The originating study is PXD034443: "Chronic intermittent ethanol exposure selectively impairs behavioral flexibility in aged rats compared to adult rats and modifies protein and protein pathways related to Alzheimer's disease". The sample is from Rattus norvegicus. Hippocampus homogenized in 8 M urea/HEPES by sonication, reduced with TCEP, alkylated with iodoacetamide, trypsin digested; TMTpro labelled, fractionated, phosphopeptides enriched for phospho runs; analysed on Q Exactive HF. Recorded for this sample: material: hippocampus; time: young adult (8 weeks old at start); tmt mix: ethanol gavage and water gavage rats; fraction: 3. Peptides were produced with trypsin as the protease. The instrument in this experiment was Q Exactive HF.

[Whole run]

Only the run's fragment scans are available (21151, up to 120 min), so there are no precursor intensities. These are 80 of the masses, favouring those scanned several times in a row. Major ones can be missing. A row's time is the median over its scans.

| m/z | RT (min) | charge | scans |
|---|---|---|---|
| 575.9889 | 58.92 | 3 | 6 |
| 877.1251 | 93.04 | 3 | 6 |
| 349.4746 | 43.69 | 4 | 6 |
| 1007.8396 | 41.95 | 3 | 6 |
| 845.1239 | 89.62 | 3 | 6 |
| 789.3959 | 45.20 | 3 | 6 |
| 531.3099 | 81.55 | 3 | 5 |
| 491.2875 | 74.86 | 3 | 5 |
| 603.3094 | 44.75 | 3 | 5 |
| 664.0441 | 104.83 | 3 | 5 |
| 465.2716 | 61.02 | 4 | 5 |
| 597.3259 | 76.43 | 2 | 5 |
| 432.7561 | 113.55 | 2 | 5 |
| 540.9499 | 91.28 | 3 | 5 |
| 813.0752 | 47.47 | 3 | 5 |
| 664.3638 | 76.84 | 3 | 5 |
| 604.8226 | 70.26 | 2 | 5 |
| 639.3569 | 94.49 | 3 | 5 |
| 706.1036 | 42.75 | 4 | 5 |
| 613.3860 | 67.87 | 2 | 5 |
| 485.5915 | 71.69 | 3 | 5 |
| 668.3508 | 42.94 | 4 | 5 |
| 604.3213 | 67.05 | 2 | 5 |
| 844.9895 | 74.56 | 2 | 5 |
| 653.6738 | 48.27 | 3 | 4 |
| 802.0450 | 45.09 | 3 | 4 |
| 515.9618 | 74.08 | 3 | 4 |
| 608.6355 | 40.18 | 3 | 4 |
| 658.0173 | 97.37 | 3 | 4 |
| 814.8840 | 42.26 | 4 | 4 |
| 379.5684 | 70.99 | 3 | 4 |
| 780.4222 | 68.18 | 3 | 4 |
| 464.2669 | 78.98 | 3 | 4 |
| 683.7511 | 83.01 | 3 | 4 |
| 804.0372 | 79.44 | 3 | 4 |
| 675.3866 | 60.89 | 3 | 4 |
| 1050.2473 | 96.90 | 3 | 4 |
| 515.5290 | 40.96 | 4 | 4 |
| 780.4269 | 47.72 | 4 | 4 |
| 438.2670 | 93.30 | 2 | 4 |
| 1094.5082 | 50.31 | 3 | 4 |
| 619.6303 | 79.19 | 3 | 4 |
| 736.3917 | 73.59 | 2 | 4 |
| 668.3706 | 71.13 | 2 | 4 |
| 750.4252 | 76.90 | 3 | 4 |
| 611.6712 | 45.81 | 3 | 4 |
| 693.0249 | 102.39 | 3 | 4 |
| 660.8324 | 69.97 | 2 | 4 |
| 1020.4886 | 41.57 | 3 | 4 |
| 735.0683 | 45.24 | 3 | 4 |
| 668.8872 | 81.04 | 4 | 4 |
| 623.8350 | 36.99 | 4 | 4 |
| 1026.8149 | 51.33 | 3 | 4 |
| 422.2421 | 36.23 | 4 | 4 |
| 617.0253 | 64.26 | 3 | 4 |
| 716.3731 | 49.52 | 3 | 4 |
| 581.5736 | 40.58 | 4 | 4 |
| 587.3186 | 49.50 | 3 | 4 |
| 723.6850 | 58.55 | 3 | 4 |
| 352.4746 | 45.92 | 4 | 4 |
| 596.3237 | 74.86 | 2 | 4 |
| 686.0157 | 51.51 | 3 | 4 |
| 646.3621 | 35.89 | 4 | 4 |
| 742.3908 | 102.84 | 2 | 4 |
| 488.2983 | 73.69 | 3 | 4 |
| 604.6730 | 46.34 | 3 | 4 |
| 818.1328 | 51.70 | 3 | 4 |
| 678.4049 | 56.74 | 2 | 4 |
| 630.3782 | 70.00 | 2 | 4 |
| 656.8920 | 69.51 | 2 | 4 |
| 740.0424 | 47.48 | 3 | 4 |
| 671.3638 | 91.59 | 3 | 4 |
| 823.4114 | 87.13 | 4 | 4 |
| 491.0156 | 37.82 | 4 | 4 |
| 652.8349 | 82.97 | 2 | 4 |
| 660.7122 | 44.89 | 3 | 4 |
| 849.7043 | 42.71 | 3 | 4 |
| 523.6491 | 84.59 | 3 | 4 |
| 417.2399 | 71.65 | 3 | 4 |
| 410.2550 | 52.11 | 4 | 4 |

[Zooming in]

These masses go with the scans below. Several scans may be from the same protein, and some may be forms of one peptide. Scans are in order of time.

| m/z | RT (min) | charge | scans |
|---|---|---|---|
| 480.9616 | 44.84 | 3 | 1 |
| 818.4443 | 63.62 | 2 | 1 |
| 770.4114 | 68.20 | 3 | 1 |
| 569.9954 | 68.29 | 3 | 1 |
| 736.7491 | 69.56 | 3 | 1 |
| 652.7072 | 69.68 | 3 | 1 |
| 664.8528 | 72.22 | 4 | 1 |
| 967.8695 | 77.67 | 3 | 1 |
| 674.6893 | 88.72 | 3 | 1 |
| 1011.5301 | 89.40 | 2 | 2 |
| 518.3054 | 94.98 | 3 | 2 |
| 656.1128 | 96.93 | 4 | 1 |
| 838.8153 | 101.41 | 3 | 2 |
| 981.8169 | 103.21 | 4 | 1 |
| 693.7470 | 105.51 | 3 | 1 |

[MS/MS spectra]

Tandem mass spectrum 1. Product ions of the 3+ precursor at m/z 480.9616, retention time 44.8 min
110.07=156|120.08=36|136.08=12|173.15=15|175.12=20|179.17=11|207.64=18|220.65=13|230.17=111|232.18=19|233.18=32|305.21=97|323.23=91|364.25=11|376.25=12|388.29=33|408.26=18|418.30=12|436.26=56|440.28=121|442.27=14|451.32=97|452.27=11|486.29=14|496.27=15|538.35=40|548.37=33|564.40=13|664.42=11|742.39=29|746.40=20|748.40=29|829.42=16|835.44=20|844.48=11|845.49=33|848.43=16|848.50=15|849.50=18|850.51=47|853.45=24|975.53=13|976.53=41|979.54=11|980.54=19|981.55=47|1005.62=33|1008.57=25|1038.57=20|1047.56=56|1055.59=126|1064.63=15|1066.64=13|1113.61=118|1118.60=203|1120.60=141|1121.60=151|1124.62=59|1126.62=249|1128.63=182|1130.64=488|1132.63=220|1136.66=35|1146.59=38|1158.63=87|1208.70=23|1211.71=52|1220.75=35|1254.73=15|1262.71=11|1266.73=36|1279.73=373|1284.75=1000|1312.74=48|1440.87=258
Peak annotations: none
Top hit: unknown

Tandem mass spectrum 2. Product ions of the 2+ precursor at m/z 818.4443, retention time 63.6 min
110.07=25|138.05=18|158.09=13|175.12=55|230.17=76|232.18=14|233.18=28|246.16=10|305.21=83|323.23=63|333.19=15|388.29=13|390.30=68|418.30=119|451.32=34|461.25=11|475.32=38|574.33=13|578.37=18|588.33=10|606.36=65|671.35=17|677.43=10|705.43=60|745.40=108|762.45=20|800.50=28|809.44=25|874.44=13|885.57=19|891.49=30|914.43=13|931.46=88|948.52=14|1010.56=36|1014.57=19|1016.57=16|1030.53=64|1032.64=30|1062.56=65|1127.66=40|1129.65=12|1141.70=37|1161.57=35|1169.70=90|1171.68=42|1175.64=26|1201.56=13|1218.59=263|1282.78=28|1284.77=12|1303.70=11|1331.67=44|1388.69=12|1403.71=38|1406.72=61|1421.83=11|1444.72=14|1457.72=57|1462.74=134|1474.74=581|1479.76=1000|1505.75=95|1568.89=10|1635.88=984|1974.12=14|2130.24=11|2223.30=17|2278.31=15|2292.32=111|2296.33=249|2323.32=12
Peak annotations: 1635.88 precursor, 1218.59 y12, 418.30 b1, 745.40 y7, 931.46 y9, 305.21 tag ion, 390.30 a1, 606.36 b3, 1062.56 b8, 1030.53 y10, 705.43 b4, 175.12 y1, 475.32 b2, 1161.57 y11, 891.49 b6, 1175.64 b9, 809.44 precursor-18(2+), 762.45 b5, 578.37 a3, 671.35 y6-17, 333.19 y3, 948.52 b7, 914.43 y9-17, 158.09 y1-17, 874.44 y8, 1201.56 y12-17, 574.33 y5, 461.25 y4, 1303.70 b10, 677.43 a4, 246.16 y2
Top hit: (+304.21)-IGMVGEGNIQSAR, almost certain, 99%

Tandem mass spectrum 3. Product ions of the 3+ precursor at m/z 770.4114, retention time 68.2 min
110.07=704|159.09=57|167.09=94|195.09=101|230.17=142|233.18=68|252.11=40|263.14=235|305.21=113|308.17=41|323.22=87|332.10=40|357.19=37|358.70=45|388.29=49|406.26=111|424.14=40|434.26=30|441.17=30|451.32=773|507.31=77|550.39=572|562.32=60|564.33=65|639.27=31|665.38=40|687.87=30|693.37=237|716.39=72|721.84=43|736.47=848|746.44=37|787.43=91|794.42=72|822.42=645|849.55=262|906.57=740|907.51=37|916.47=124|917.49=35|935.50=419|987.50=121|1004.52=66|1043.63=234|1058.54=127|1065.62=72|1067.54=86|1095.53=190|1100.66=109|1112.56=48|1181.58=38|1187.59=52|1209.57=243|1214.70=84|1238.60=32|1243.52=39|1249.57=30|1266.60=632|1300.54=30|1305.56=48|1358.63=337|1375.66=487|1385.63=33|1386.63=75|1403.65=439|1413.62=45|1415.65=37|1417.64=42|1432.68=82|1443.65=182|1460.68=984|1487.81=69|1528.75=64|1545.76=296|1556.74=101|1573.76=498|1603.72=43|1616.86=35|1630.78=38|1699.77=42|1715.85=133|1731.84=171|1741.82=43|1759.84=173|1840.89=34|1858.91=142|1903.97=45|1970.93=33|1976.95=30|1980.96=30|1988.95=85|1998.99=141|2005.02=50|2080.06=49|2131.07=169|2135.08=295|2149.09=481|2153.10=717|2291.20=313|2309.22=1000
Peak annotations: 2309.22 precursor, 1460.68 b11, 736.47 y3, 451.32 y1, 906.57 y5, 110.07 H immonium, 822.42 b5, 1266.60 b9, 550.39 y2, 1573.76 b12, 1375.66 a10, 1403.65 b10, 935.50 b6, 1545.76 a12, 849.55 y4, 1209.57 b8, 693.37 b4, 1043.63 y6, 1095.53 b7, 1443.65 b11-17, 1759.84 b13, 1731.84 a13, 1858.91 b14, 305.21 tag ion, 406.26 b1, 1100.66 y7, 195.09 int. GH, 1556.74 b12-17, 167.09 int. GH-28, 1067.54 a7, 1214.70 y8, 1432.68 a11, 507.31 b2, 1386.63 b10-17, 794.42 a5, 1487.81 y10, 564.33 b3, 159.09 W immonium, 1903.97 y14, 721.84 b11-18(2+), 1741.82 b13-18, 308.17 int. HGL, 332.10 int. C(+57.02)NG, 252.11 int. GHG, 665.38 a4, 1181.58 a8, 907.51 a6, 357.19 int. GLW, 917.49 b6-18, 1616.86 y11, 1840.89 b14-18, 1385.63 b10-18, 1238.60 a9, 1249.57 b9-17, 687.87 y9(2+)
Top hit: (+304.21)-TTGEELC(+57.02)NGHGLWVK(+304.21), almost certain, 99%

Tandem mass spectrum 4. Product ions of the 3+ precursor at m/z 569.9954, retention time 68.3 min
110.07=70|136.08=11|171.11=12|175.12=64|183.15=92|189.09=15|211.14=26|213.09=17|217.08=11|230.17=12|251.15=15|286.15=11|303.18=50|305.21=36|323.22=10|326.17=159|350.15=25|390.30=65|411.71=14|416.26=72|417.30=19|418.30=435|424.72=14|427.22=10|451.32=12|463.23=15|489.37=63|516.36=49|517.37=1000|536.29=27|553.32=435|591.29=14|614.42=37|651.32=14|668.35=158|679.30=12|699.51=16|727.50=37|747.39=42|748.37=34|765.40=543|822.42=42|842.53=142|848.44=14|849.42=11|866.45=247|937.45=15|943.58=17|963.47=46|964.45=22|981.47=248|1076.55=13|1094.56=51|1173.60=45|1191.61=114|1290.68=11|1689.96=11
Peak annotations: 517.37 b2, 765.40 y6, 553.32 y4, 418.30 b1, 981.47 y8, 866.45 y7, 326.17 int. PID, 668.35 y5, 842.53 b5, 1191.61 y10, 183.15 int. PI-28, 416.26 y3, 110.07 H immonium, 390.30 a1, 175.12 y1, 489.37 a2, 1094.56 y9, 303.18 y2, 963.47 y8-18, 1173.60 y10-18, 747.39 y6-18, 614.42 b3, 727.50 b4, 305.21 tag ion, 748.37 y6-17, 536.29 y4-17, 211.14 int. PI, 350.15 int. PDH, 964.45 y8-17, 943.58 b6, 213.09 int. PD, 699.51 a4, 251.15 int. HL, 189.09 int. DT-28, 463.23 int. PDHL, 591.29 int. PDHLQ, 848.44 y7-18, 651.32 y5-17, 424.72 y7-18(2+), 1076.55 y9-18, 849.42 y7-17, 1290.68 y11, 217.08 int. DT, 286.15 y2-17, 427.22 int. PIDT
Top hit: (+304.21)-LVPIDTPDHLQR, almost certain, 99%

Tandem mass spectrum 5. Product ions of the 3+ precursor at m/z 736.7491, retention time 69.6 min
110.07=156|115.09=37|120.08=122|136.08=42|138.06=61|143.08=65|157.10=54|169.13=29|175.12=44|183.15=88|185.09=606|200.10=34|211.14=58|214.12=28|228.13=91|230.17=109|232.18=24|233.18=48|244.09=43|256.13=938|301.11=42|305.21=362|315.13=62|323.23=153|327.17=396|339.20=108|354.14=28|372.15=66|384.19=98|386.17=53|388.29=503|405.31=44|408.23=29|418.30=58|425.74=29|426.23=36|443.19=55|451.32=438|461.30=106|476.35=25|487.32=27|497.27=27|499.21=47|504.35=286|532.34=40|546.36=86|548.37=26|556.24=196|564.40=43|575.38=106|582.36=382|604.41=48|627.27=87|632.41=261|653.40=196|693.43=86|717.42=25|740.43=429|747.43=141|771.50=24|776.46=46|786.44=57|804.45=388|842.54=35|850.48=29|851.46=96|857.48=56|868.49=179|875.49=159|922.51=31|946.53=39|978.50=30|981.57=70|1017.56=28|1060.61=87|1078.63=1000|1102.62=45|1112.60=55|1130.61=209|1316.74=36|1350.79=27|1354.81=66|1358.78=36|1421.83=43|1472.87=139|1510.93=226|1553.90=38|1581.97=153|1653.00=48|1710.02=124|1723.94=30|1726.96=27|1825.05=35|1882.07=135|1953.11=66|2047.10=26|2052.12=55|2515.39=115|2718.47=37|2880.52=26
Peak annotations: 1078.63 y7, 256.13 b3, 185.09 b2, 451.32 y1, 740.43 y4, 327.17 b4, 582.36 y2, 305.21 tag ion, 504.35 int. AK(+304.21), 632.41 int. GAAK(+304.21), 1510.93 y8, 1130.61 b10, 653.40 y3, 556.24 b7, 868.49 y5, 1581.97 y9, 1882.07 y13, 1710.02 y11, 339.20 int. PLQ, 575.38 int. AAK(+304.21), 384.19 b5, 851.46 y5-17, 228.13 a3, 183.15 int. PL-28, 627.27 b8, 1060.61 y7-18, 981.57 y6, 1953.11 y14, 143.08 int. AA, 315.13 int. AAGD, 211.14 int. PL, 1112.60 b10-18, 157.10 a2, 1653.00 y10, 499.21 b6, 1102.62 a10, 244.09 int. AGD, 301.11 int. AGDG, 115.09 int. AA-28, 426.23 y5-17(2+), 1825.05 y12, 200.10 int. AAG, 425.74 y5-18(2+), 850.48 y5-18, 214.12 int. AAA, 497.27 int. PLQSA, 476.35 int. AK(+304.21)-28, 771.50 int. K(+304.21)PLQ
Top hit: (+42.01)-AAAAGDGAAK(+304.21)PLQSAMK(+304.21), almost certain, 99%

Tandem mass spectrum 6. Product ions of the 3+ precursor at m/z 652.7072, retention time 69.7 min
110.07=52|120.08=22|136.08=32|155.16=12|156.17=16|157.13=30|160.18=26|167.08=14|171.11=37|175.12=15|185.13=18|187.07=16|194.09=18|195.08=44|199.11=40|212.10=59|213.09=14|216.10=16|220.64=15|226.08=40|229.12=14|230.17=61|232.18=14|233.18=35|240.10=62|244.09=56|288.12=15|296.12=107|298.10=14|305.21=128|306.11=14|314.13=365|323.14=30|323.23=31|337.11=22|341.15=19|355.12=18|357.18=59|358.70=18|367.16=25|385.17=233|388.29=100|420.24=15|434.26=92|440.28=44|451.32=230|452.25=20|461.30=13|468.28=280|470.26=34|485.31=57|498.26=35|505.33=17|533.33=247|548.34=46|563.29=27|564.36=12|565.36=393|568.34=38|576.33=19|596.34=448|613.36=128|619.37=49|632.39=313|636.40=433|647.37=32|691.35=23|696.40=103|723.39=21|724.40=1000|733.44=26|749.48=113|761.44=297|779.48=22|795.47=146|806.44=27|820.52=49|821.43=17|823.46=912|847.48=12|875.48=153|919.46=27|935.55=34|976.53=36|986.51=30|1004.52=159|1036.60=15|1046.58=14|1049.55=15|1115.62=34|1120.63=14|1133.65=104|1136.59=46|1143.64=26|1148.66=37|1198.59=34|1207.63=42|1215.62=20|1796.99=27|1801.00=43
Peak annotations: 724.40 b3, 823.46 b4, 596.34 b2, 636.40 y3, 565.36 y2, 314.13 int. PTD, 468.28 b1, 385.17 int. PTDA, 451.32 y1, 795.47 a4, 305.21 tag ion, 749.48 y4, 296.12 int. PTD-18, 1133.65 y8, 696.40 a3, 619.37 y3-17, 820.52 y5, 548.34 y2-17, 1136.59 b7, 440.28 a1, 1207.63 b8, 199.11 int. PT, 568.34 a2, 171.11 int. PT-28, 498.26 int. PTDAL, 935.55 y6, 136.08 Y immonium, 157.13 int. AL-28, 806.44 b4-17, 185.13 int. AL, 187.07 int. DA, 1036.60 y7, 288.12 int. TDA
Top hit: (+304.21)-YQQVPTDALANK(+304.21), almost certain, 99%

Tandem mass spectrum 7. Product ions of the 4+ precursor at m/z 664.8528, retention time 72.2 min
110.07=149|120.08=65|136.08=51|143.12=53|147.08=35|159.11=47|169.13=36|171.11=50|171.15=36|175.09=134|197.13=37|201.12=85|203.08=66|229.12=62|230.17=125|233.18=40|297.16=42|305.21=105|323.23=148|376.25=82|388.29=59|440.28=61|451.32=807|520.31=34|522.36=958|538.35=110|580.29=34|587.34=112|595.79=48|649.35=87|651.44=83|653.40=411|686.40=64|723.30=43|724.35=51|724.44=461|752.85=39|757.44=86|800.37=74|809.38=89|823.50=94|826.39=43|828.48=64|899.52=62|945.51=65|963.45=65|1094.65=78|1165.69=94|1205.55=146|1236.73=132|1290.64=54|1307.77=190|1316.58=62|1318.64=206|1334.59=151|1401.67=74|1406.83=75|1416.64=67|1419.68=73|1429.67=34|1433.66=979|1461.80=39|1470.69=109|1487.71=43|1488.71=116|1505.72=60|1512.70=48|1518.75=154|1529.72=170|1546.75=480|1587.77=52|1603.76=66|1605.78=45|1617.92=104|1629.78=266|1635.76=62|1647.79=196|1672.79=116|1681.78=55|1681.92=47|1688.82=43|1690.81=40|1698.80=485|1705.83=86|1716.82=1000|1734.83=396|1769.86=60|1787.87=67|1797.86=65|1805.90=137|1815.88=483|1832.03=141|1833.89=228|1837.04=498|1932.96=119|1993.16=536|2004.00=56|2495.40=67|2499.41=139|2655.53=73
Peak annotations: 1716.82 b12-18, 1433.66 b9, 522.36 y2, 451.32 y1, 1815.88 b13-18, 1546.75 b10, 724.44 y4, 653.40 y3, 1734.83 b12, 1629.78 b11-18, 1833.89 b13, 1318.64 b8, 1647.79 b11, 1529.72 b10-17, 1518.75 a10, 110.07 H immonium, 1805.90 a13, 175.09 int. AM-28, 1932.96 b14, 305.21 tag ion, 823.50 y5, 201.12 int. DI-28, 1416.64 b9-17, 203.08 int. AM, 229.12 int. DI, 2004.00 b15, 1290.64 a8, 143.12 int. VA-28, 136.08 Y immonium, 171.11 int. VA, 595.79 b7(2+)
Top hit: (+304.21)-VENQHDYQDITSVVAMAK(+304.21), almost certain, 99%

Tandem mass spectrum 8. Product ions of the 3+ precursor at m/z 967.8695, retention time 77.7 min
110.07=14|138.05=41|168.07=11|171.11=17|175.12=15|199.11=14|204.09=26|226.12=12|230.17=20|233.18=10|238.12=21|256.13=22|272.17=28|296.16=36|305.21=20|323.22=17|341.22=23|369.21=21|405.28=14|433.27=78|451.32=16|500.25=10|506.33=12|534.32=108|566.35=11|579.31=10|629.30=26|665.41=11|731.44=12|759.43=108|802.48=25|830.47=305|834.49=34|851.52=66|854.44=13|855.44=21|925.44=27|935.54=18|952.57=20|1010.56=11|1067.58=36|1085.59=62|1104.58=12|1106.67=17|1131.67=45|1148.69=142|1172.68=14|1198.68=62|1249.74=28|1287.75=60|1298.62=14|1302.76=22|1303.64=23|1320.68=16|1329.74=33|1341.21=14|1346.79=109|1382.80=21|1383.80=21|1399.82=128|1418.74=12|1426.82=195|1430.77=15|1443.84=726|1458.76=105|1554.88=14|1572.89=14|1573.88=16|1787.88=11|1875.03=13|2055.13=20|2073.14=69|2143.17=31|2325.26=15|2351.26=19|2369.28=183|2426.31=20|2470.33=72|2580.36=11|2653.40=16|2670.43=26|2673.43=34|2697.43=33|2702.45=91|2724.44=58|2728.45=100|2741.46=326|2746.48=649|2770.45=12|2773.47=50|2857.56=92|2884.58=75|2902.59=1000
Peak annotations: 1443.84 y13, 830.47 b5, 1426.82 y13-17, 1148.69 y10, 1346.79 y12, 534.32 b2, 759.43 b4, 1458.76 b11, 433.27 b1, 851.52 y7, 1198.68 b9, 1085.59 b8, 1131.67 y10-17, 296.16 int. PPT, 1067.58 b8-18, 834.49 y7-17, 2143.17 y20, 272.17 y2, 1249.74 y11, 629.30 int. PTGLME, 802.48 a5, 256.13 int. PTG, 238.12 int. PTG-18, 369.21 int. PTGL, 305.21 tag ion, 952.57 y8, 2351.26 y22-17, 935.54 y8-17, 175.12 y1, 1430.77 a11, 1554.88 y14-18, 1572.89 y14, 405.28 a1, 506.33 a2, 731.44 a4, 1010.56 b7-18, 500.25 int. PTGLM
Top hit: (+304.21)-QTPQAPTGLMEPPTPVTPVVQRPR, almost certain, 99%

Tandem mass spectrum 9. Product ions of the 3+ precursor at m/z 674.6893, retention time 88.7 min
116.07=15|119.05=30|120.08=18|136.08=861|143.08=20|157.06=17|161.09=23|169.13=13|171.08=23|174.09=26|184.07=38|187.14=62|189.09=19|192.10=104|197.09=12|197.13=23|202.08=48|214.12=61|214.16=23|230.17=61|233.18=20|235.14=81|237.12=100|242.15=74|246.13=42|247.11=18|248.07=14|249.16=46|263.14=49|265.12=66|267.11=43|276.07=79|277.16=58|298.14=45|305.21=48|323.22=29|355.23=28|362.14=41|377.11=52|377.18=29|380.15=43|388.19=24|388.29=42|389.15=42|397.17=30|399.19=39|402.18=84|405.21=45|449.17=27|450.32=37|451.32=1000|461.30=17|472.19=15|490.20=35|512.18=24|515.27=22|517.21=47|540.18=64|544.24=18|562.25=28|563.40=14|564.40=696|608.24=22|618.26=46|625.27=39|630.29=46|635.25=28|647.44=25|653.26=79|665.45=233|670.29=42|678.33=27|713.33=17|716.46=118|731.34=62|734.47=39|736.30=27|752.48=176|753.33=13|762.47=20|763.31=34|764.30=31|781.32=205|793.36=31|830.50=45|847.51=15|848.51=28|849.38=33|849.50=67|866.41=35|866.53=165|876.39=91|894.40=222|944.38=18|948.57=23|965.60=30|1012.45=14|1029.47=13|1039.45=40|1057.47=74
Peak annotations: 451.32 y1, 136.08 Y immonium, 564.40 y2, 665.45 y3, 894.40 b7, 781.32 b6, 752.48 y4, 866.53 y5, 237.12 a2, 876.39 b7-18, 402.18 int. C(+57.02)LQ, 235.14 int. YV-28, 276.07 int. DC(+57.02), 653.26 b5, 242.15 int. LQ, 1057.47 b8, 849.50 y5-17, 265.12 b2, 540.18 b4, 214.12 int. VN, 277.16 int. LY, 377.11 int. TDC(+57.02), 263.14 int. YV, 305.21 tag ion, 202.08 int. NS, 517.21 int. DC(+57.02)LQ, 249.16 int. LY-28, 405.21 int. QLY, 380.15 b3, 389.15 int. DC(+57.02)L, 362.14 b3-18, 1039.45 b8-18, 734.47 y4-18, 625.27 a5, 184.07 int. NS-18, 490.20 int. TDC(+57.02)L, 763.31 b6-18, 764.30 b6-17, 965.60 y6, 377.18 int. YVN, 355.23 int. LQL, 635.25 b5-18, 848.51 y5-18, 174.09 int. NS-28, 647.44 y3-18, 512.18 a4, 214.16 int. LQ-28, 171.08 int. ST-18, 948.57 y6-17, 161.09 int. ST-28, 515.27 int. C(+57.02)LQL, 189.09 int. ST, 247.11 b2-18, 248.07 int. DC(+57.02)-28, 753.33 a6, 1029.47 a8
Top hit: YTDC(+57.02)LQLYVNSTLK(+304.21), almost certain, 99%

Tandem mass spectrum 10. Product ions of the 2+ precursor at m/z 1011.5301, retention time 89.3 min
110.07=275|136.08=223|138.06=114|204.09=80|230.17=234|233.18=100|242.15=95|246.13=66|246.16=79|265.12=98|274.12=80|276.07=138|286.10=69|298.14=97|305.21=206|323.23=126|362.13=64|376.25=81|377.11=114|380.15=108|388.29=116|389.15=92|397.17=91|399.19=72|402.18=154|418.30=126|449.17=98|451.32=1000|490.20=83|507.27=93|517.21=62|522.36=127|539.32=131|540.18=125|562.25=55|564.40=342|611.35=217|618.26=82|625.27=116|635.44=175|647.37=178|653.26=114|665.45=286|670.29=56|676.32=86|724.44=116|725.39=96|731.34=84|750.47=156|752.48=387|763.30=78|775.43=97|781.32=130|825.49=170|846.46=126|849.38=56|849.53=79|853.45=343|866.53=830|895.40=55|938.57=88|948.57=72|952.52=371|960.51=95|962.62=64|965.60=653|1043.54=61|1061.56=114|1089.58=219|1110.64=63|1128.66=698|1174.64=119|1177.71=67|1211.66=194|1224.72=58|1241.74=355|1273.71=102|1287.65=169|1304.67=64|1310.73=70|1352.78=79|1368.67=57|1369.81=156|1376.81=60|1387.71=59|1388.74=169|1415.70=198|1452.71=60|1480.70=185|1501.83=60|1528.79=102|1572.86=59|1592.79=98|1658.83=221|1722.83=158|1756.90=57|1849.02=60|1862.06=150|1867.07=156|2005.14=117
The same neutral mass as scan 9, at another charge. The peaks in common include scan 9's b5, b6, y1, y2, y3, y4, y5 and y6.
Peak annotations: 451.32 y1, 866.53 y5, 1128.66 y7, 965.60 y6, 752.48 y4, 1241.74 y8, 564.40 y2, 665.45 y3, 136.08 Y immonium, 305.21 tag ion, 1369.81 y9, 402.18 int. C(+57.02)LQ, 781.32 b6, 540.18 b4, 625.27 a5, 377.11 int. TDC(+57.02), 653.26 b5, 380.15 b3, 265.12 b2, 389.15 int. DC(+57.02)L, 490.20 int. TDC(+57.02)L, 1352.78 y9-17, 763.30 b6-18, 948.57 y6-17, 362.13 b3-18, 1110.64 y7-18, 517.21 int. DC(+57.02)LQ, 1224.72 y8-17
Top hit: YTDC(+57.02)LQLYVNSTLK(+304.21), almost certain, 99%

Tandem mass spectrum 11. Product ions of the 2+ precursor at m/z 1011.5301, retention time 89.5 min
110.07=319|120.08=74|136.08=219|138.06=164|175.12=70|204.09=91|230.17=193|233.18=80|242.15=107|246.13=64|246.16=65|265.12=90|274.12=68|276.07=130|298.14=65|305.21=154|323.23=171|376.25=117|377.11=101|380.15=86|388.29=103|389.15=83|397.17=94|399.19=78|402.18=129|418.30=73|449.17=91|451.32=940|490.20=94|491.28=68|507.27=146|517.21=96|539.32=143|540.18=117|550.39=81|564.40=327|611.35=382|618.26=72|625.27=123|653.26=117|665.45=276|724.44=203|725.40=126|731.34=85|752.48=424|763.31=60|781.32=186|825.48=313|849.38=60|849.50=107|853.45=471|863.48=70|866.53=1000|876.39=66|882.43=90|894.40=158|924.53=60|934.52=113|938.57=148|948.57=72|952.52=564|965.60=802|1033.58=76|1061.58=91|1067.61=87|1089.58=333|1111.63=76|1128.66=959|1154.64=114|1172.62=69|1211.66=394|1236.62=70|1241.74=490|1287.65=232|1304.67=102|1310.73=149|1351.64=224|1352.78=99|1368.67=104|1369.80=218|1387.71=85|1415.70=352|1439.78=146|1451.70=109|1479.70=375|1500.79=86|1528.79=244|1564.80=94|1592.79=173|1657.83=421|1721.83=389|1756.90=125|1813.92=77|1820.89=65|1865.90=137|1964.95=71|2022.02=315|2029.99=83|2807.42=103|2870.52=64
Same precursor as scan 10 and at about the same time. Recurring here: scan 10's y2, y3, y4, y5, y6, y7, y8 and y9.
Peak annotations: 866.53 y5, 1128.66 y7, 451.32 y1, 965.60 y6, 1241.74 y8, 752.48 y4, 564.40 y2, 665.45 y3, 136.08 Y immonium, 1369.80 y9, 781.32 b6, 894.40 b7, 305.21 tag ion, 402.18 int. C(+57.02)LQ, 625.27 a5, 653.26 b5, 540.18 b4, 849.50 y5-17, 377.11 int. TDC(+57.02), 1352.78 y9-17, 517.21 int. DC(+57.02)LQ, 490.20 int. TDC(+57.02)L, 265.12 b2, 380.15 b3, 389.15 int. DC(+57.02)L, 1111.63 y7-17, 948.57 y6-17, 876.39 b7-18, 763.31 b6-18
Top hit: YTDC(+57.02)LQLYVNSTLK(+304.21), almost certain, 99%

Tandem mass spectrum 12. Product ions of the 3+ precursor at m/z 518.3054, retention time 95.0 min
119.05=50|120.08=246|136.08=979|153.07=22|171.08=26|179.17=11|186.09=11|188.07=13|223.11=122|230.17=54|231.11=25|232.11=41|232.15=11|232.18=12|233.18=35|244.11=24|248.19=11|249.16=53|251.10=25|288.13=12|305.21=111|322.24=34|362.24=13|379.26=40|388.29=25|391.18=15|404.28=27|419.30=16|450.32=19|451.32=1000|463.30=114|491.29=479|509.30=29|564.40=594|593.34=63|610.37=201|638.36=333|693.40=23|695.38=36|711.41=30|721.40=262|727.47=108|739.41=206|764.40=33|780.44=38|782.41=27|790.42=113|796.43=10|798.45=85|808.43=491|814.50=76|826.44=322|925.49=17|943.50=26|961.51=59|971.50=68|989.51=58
Peak annotations: 451.32 y1, 136.08 Y immonium, 564.40 y2, 808.43 b4-18, 491.29 b1, 638.36 b2, 826.44 b4, 721.40 b3-18, 120.08 F immonium, 739.41 b3, 610.37 a2, 223.11 int. SY-28, 463.30 a1, 305.21 tag ion, 727.47 y3, 798.45 a4, 814.50 y4, 971.50 b5-18, 961.51 a5, 989.51 b5, 711.41 a3, 251.10 int. SY
Top hit: (+304.21)-WFTSYLK(+304.21), almost certain, 99%

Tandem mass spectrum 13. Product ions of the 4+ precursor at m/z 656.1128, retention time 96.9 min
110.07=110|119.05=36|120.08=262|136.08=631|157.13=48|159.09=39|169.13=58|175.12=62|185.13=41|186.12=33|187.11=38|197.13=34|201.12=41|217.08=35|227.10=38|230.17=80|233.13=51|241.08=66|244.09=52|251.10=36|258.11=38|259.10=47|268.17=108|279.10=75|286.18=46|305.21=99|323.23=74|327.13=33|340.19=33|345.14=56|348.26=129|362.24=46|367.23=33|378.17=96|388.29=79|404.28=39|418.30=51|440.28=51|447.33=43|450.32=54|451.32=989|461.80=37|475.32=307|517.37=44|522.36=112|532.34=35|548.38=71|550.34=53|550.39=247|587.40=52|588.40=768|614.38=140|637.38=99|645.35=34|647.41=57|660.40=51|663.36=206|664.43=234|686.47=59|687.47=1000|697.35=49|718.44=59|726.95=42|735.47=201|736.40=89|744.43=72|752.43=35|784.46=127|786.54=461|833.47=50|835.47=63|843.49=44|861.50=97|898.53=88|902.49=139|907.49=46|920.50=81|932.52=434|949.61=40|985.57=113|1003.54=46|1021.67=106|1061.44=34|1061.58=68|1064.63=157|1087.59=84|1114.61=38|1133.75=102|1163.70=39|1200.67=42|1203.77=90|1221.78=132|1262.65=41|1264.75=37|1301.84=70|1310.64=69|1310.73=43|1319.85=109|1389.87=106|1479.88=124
Peak annotations: 687.47 b4, 451.32 y1, 588.40 b3, 136.08 Y immonium, 786.54 b5, 475.32 b2, 550.39 y2, 664.43 y3, 735.47 y4, 1064.63 b7, 985.57 y6, 305.21 tag ion, 378.17 int. VYD, 898.53 y5, 279.10 int. YD, 718.44 y4-17, 647.41 y3-17, 345.14 int. TDQ, 244.09 int. DQ, 362.24 b1, 447.33 a2, 201.12 int. VT, 949.61 b6, 1163.70 b8, 258.11 int. QE, 1114.61 y7, 1264.75 b9, 251.10 int. SY, 217.08 int. TD, 327.13 int. TDQ-18
Top hit: (+304.21)-GIIVVYDVTDQESYANVK(+304.21), almost certain, 99%

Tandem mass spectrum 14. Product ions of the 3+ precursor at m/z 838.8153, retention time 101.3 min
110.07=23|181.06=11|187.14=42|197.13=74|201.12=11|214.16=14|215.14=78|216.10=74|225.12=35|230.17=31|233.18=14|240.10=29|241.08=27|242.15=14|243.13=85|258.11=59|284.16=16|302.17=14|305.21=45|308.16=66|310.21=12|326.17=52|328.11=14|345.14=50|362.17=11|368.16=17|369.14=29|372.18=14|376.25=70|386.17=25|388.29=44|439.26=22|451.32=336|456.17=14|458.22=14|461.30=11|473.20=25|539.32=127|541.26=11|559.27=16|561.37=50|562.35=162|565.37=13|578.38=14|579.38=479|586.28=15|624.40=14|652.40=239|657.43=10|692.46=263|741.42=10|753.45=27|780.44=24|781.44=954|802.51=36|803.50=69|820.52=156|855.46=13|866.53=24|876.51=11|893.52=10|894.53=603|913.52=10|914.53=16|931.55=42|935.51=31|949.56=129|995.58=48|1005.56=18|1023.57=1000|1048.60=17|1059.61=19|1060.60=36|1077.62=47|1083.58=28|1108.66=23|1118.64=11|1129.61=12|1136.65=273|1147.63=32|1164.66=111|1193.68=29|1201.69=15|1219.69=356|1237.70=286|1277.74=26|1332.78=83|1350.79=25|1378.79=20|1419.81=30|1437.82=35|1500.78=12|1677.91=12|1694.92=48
Peak annotations: 1023.57 b6, 781.44 b4, 894.53 b5, 579.38 y2, 1219.69 b8-18, 451.32 y1, 1237.70 b8, 1136.65 b7, 692.46 y3, 652.40 b3, 562.35 y2-17, 820.52 y4, 949.56 y5, 539.32 b2, 1164.66 y7, 243.13 int. LE, 1332.78 b9-18, 215.14 int. IT, 197.13 int. IT-18, 216.10 int. SQ, 376.25 b1, 803.50 y4-17, 258.11 int. QE, 561.37 y2-18, 345.14 int. SQE, 995.58 a6, 1694.92 b12, 1077.62 y6, 305.21 tag ion, 931.55 y5-18, 187.14 int. IT-28, 1060.60 y6-17, 802.51 y4-18, 225.12 int. LE-18, 1437.82 b10, 1147.63 y7-17, 1419.81 b10-18, 240.10 int. QE-18, 753.45 a4, 1277.74 y8, 1350.79 b9, 473.20 int. SQEQ, 386.17 int. QEQ, 866.53 a5, 1108.66 a7, 1378.79 y9, 1059.61 y6-18, 1005.56 b6-18, 368.16 int. QEQ-18, 284.16 int. TLS-18, 624.40 a3, 242.15 int. QI, 214.16 int. QI-28, 372.18 int. ELE, 458.22 int. LSQE, 302.17 int. TLS, 876.51 b5-18, 201.12 int. LS, 1118.64 b7-18
Top hit: (+304.21)-AYLELEITLSQEQIQK(+304.21), almost certain, 99%

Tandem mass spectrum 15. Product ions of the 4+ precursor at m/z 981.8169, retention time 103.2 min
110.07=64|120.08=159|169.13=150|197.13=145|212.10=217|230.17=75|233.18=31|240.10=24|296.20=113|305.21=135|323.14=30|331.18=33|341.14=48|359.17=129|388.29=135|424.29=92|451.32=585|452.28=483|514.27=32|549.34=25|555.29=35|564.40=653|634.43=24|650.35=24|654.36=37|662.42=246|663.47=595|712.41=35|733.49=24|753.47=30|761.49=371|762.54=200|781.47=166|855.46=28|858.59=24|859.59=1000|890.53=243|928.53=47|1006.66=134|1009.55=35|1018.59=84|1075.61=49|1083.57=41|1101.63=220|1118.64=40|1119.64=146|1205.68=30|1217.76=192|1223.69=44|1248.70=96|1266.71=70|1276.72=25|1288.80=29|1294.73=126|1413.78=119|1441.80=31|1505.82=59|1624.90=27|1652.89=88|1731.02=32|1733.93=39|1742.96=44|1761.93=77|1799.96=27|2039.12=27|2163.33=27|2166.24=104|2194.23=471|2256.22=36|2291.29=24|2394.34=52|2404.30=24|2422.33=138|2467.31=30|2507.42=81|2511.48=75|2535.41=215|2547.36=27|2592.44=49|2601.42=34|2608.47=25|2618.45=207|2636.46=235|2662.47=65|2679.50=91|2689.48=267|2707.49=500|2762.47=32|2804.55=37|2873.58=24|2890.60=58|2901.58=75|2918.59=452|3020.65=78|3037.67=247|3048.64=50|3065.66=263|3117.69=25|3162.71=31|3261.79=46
Peak annotations: 859.59 y5, 564.40 y2, 663.47 y3, 451.32 y1, 2707.49 b18, 452.28 b1, 2194.23 b13, 2918.59 b20, 761.49 b4, 2689.48 b18-18, 3065.66 b21, 3037.67 a21, 662.42 b3, 890.53 b5, 2636.46 b17, 1101.63 b7-18, 212.10 int. PN, 2535.41 b16, 2618.45 b17-18, 762.54 y4, 1217.76 y8, 781.47 int. PNHK(+304.21), 120.08 F immonium, 169.13 int. PV-28, 1119.64 b7, 197.13 int. PV, 2422.33 b15, 305.21 tag ion, 1006.66 y6, 359.17 int. FPN, 1413.78 b9, 296.20 int. PVV, 2166.24 a13, 1248.70 b8-18, 424.29 a1, 2679.50 a18, 1018.59 b6, 2507.42 a16, 1761.93 b12, 2511.48 y17, 2901.58 b20-17, 1266.71 b8, 110.07 H immonium, 2890.60 a20, 2394.34 a15, 3048.64 b21-17, 3261.79 b23, 1733.93 a12, 654.36 int. PNFPVV, 2804.55 b19, 555.29 int. PNFPV, 1009.55 int. PNHK(+304.21)PM, 514.27 int. PMLTA, 1731.02 y13, 3162.71 b22, 1288.80 y9, 2163.33 y14, 549.34 b2, 2608.47 a17, 634.43 a3, 2404.30 b15-18, 733.49 a4, 2291.29 b14
Top hit: (+304.21)-FPLVEQTFFPNHK(+304.21)PMLTAPNFPVVIK(+304.21), almost certain, 99%

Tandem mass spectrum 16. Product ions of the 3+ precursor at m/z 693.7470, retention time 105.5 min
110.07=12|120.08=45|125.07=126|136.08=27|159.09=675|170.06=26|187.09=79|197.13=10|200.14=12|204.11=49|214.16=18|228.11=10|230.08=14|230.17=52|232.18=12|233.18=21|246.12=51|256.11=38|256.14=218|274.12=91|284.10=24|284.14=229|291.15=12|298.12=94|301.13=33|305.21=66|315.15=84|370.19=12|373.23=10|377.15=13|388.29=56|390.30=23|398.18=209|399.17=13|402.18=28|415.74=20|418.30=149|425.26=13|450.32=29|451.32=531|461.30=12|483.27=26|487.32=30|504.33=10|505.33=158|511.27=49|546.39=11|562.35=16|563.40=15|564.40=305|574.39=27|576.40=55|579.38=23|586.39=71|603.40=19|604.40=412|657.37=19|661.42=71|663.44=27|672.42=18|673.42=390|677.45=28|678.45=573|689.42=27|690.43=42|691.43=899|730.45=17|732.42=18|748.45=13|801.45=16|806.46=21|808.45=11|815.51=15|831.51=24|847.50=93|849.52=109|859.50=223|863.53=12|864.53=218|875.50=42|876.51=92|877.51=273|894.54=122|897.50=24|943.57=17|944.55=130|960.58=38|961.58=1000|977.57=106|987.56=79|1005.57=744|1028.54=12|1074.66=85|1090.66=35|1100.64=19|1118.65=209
Peak annotations: 961.58 y5, 691.43 b4, 1005.57 b6, 159.09 W immonium, 678.45 y3, 451.32 y1, 604.40 b3, 673.42 b4-18, 564.40 y2, 877.51 b5, 284.14 int. PW, 859.50 b5-18, 256.14 int. PW-28, 864.53 y4, 1118.65 b7, 398.18 int. PWN, 505.33 b2, 418.30 b1, 944.55 y5-17, 849.52 a5, 977.57 a6, 847.50 y4-17, 274.12 int. SW, 1074.66 y6, 315.15 int. WQ, 987.56 b6-18, 661.42 y3-17, 586.39 b3-18, 305.21 tag ion, 576.40 a3, 246.12 int. SW-28, 511.27 int. IPWN, 256.11 int. SW-18, 1090.66 a7, 301.13 int. WN, 487.32 b2-18, 402.18 int. SWQ, 663.44 a4, 390.30 a1, 1100.64 b7-18, 546.39 y2-18
Top hit: (+304.21)-LSVSWQIPWNLK(+304.21), almost certain, 99%

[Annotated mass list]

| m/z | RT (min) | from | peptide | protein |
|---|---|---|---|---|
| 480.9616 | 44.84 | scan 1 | no label | - |
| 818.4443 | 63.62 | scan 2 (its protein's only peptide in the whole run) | (+304.21)-IGMVGEGNIQSAR | Sybu (rests on one peptide) |
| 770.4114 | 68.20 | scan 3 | (+304.21)-TTGEELC(+57.02)NGHGLWVK(+304.21) | Hectd3 |
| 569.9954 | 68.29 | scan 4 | (+304.21)-LVPIDTPDHLQR | Hectd3 |
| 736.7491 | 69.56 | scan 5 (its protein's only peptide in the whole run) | (+42.01)-AAAAGDGAAK(+304.21)PLQSAMK(+304.21) | Vps9d1 (rests on one peptide) |
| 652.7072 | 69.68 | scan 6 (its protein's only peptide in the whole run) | (+304.21)-YQQVPTDALANK(+304.21) | Larp1 (rests on one peptide) |
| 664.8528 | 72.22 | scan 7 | (+304.21)-VENQHDYQDITSVVAMAK(+304.21) | Syn3 |
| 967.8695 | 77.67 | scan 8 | (+304.21)-QTPQAPTGLMEPPTPVTPVVQRPR | Syn3 |
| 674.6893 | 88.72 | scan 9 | YTDC(+57.02)LQLYVNSTLK(+304.21) | Rtn1 |
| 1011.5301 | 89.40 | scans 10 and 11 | YTDC(+57.02)LQLYVNSTLK(+304.21) | Rtn1 |
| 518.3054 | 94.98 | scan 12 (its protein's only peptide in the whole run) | (+304.21)-WFTSYLK(+304.21) | Mtarc2 (rests on one peptide) |
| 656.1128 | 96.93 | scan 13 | (+304.21)-GIIVVYDVTDQESYANVK(+304.21) | Rab1b |
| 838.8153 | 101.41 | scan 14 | (+304.21)-AYLELEITLSQEQIQK(+304.21) | Rtn1 |
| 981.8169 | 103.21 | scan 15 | (+304.21)-FPLVEQTFFPNHK(+304.21)PMLTAPNFPVVIK(+304.21) | Syn3 |
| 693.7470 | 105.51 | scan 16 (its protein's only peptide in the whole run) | (+304.21)-LSVSWQIPWNLK(+304.21) | Pomgnt2 (rests on one peptide) |

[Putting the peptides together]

- Scans 3 and 4: 2 peptides of E3 ubiquitin-protein ligase HECTD3 (Hectd3, F1LVZ9). These scans cover residues 106-120 and 152-163 of its 861 residues.
- Scans 7, 8 and 15: 3 peptides of Synapsin-3 (Syn3, O70441). These scans cover residues 69-92, 222-247 and 260-277 of its 579 residues.
- Scans 9, 10, 11 and 14: 2 peptides of Reticulon-1 (Rtn1, Q64548). These scans cover residues 660-689 of its 777 residues.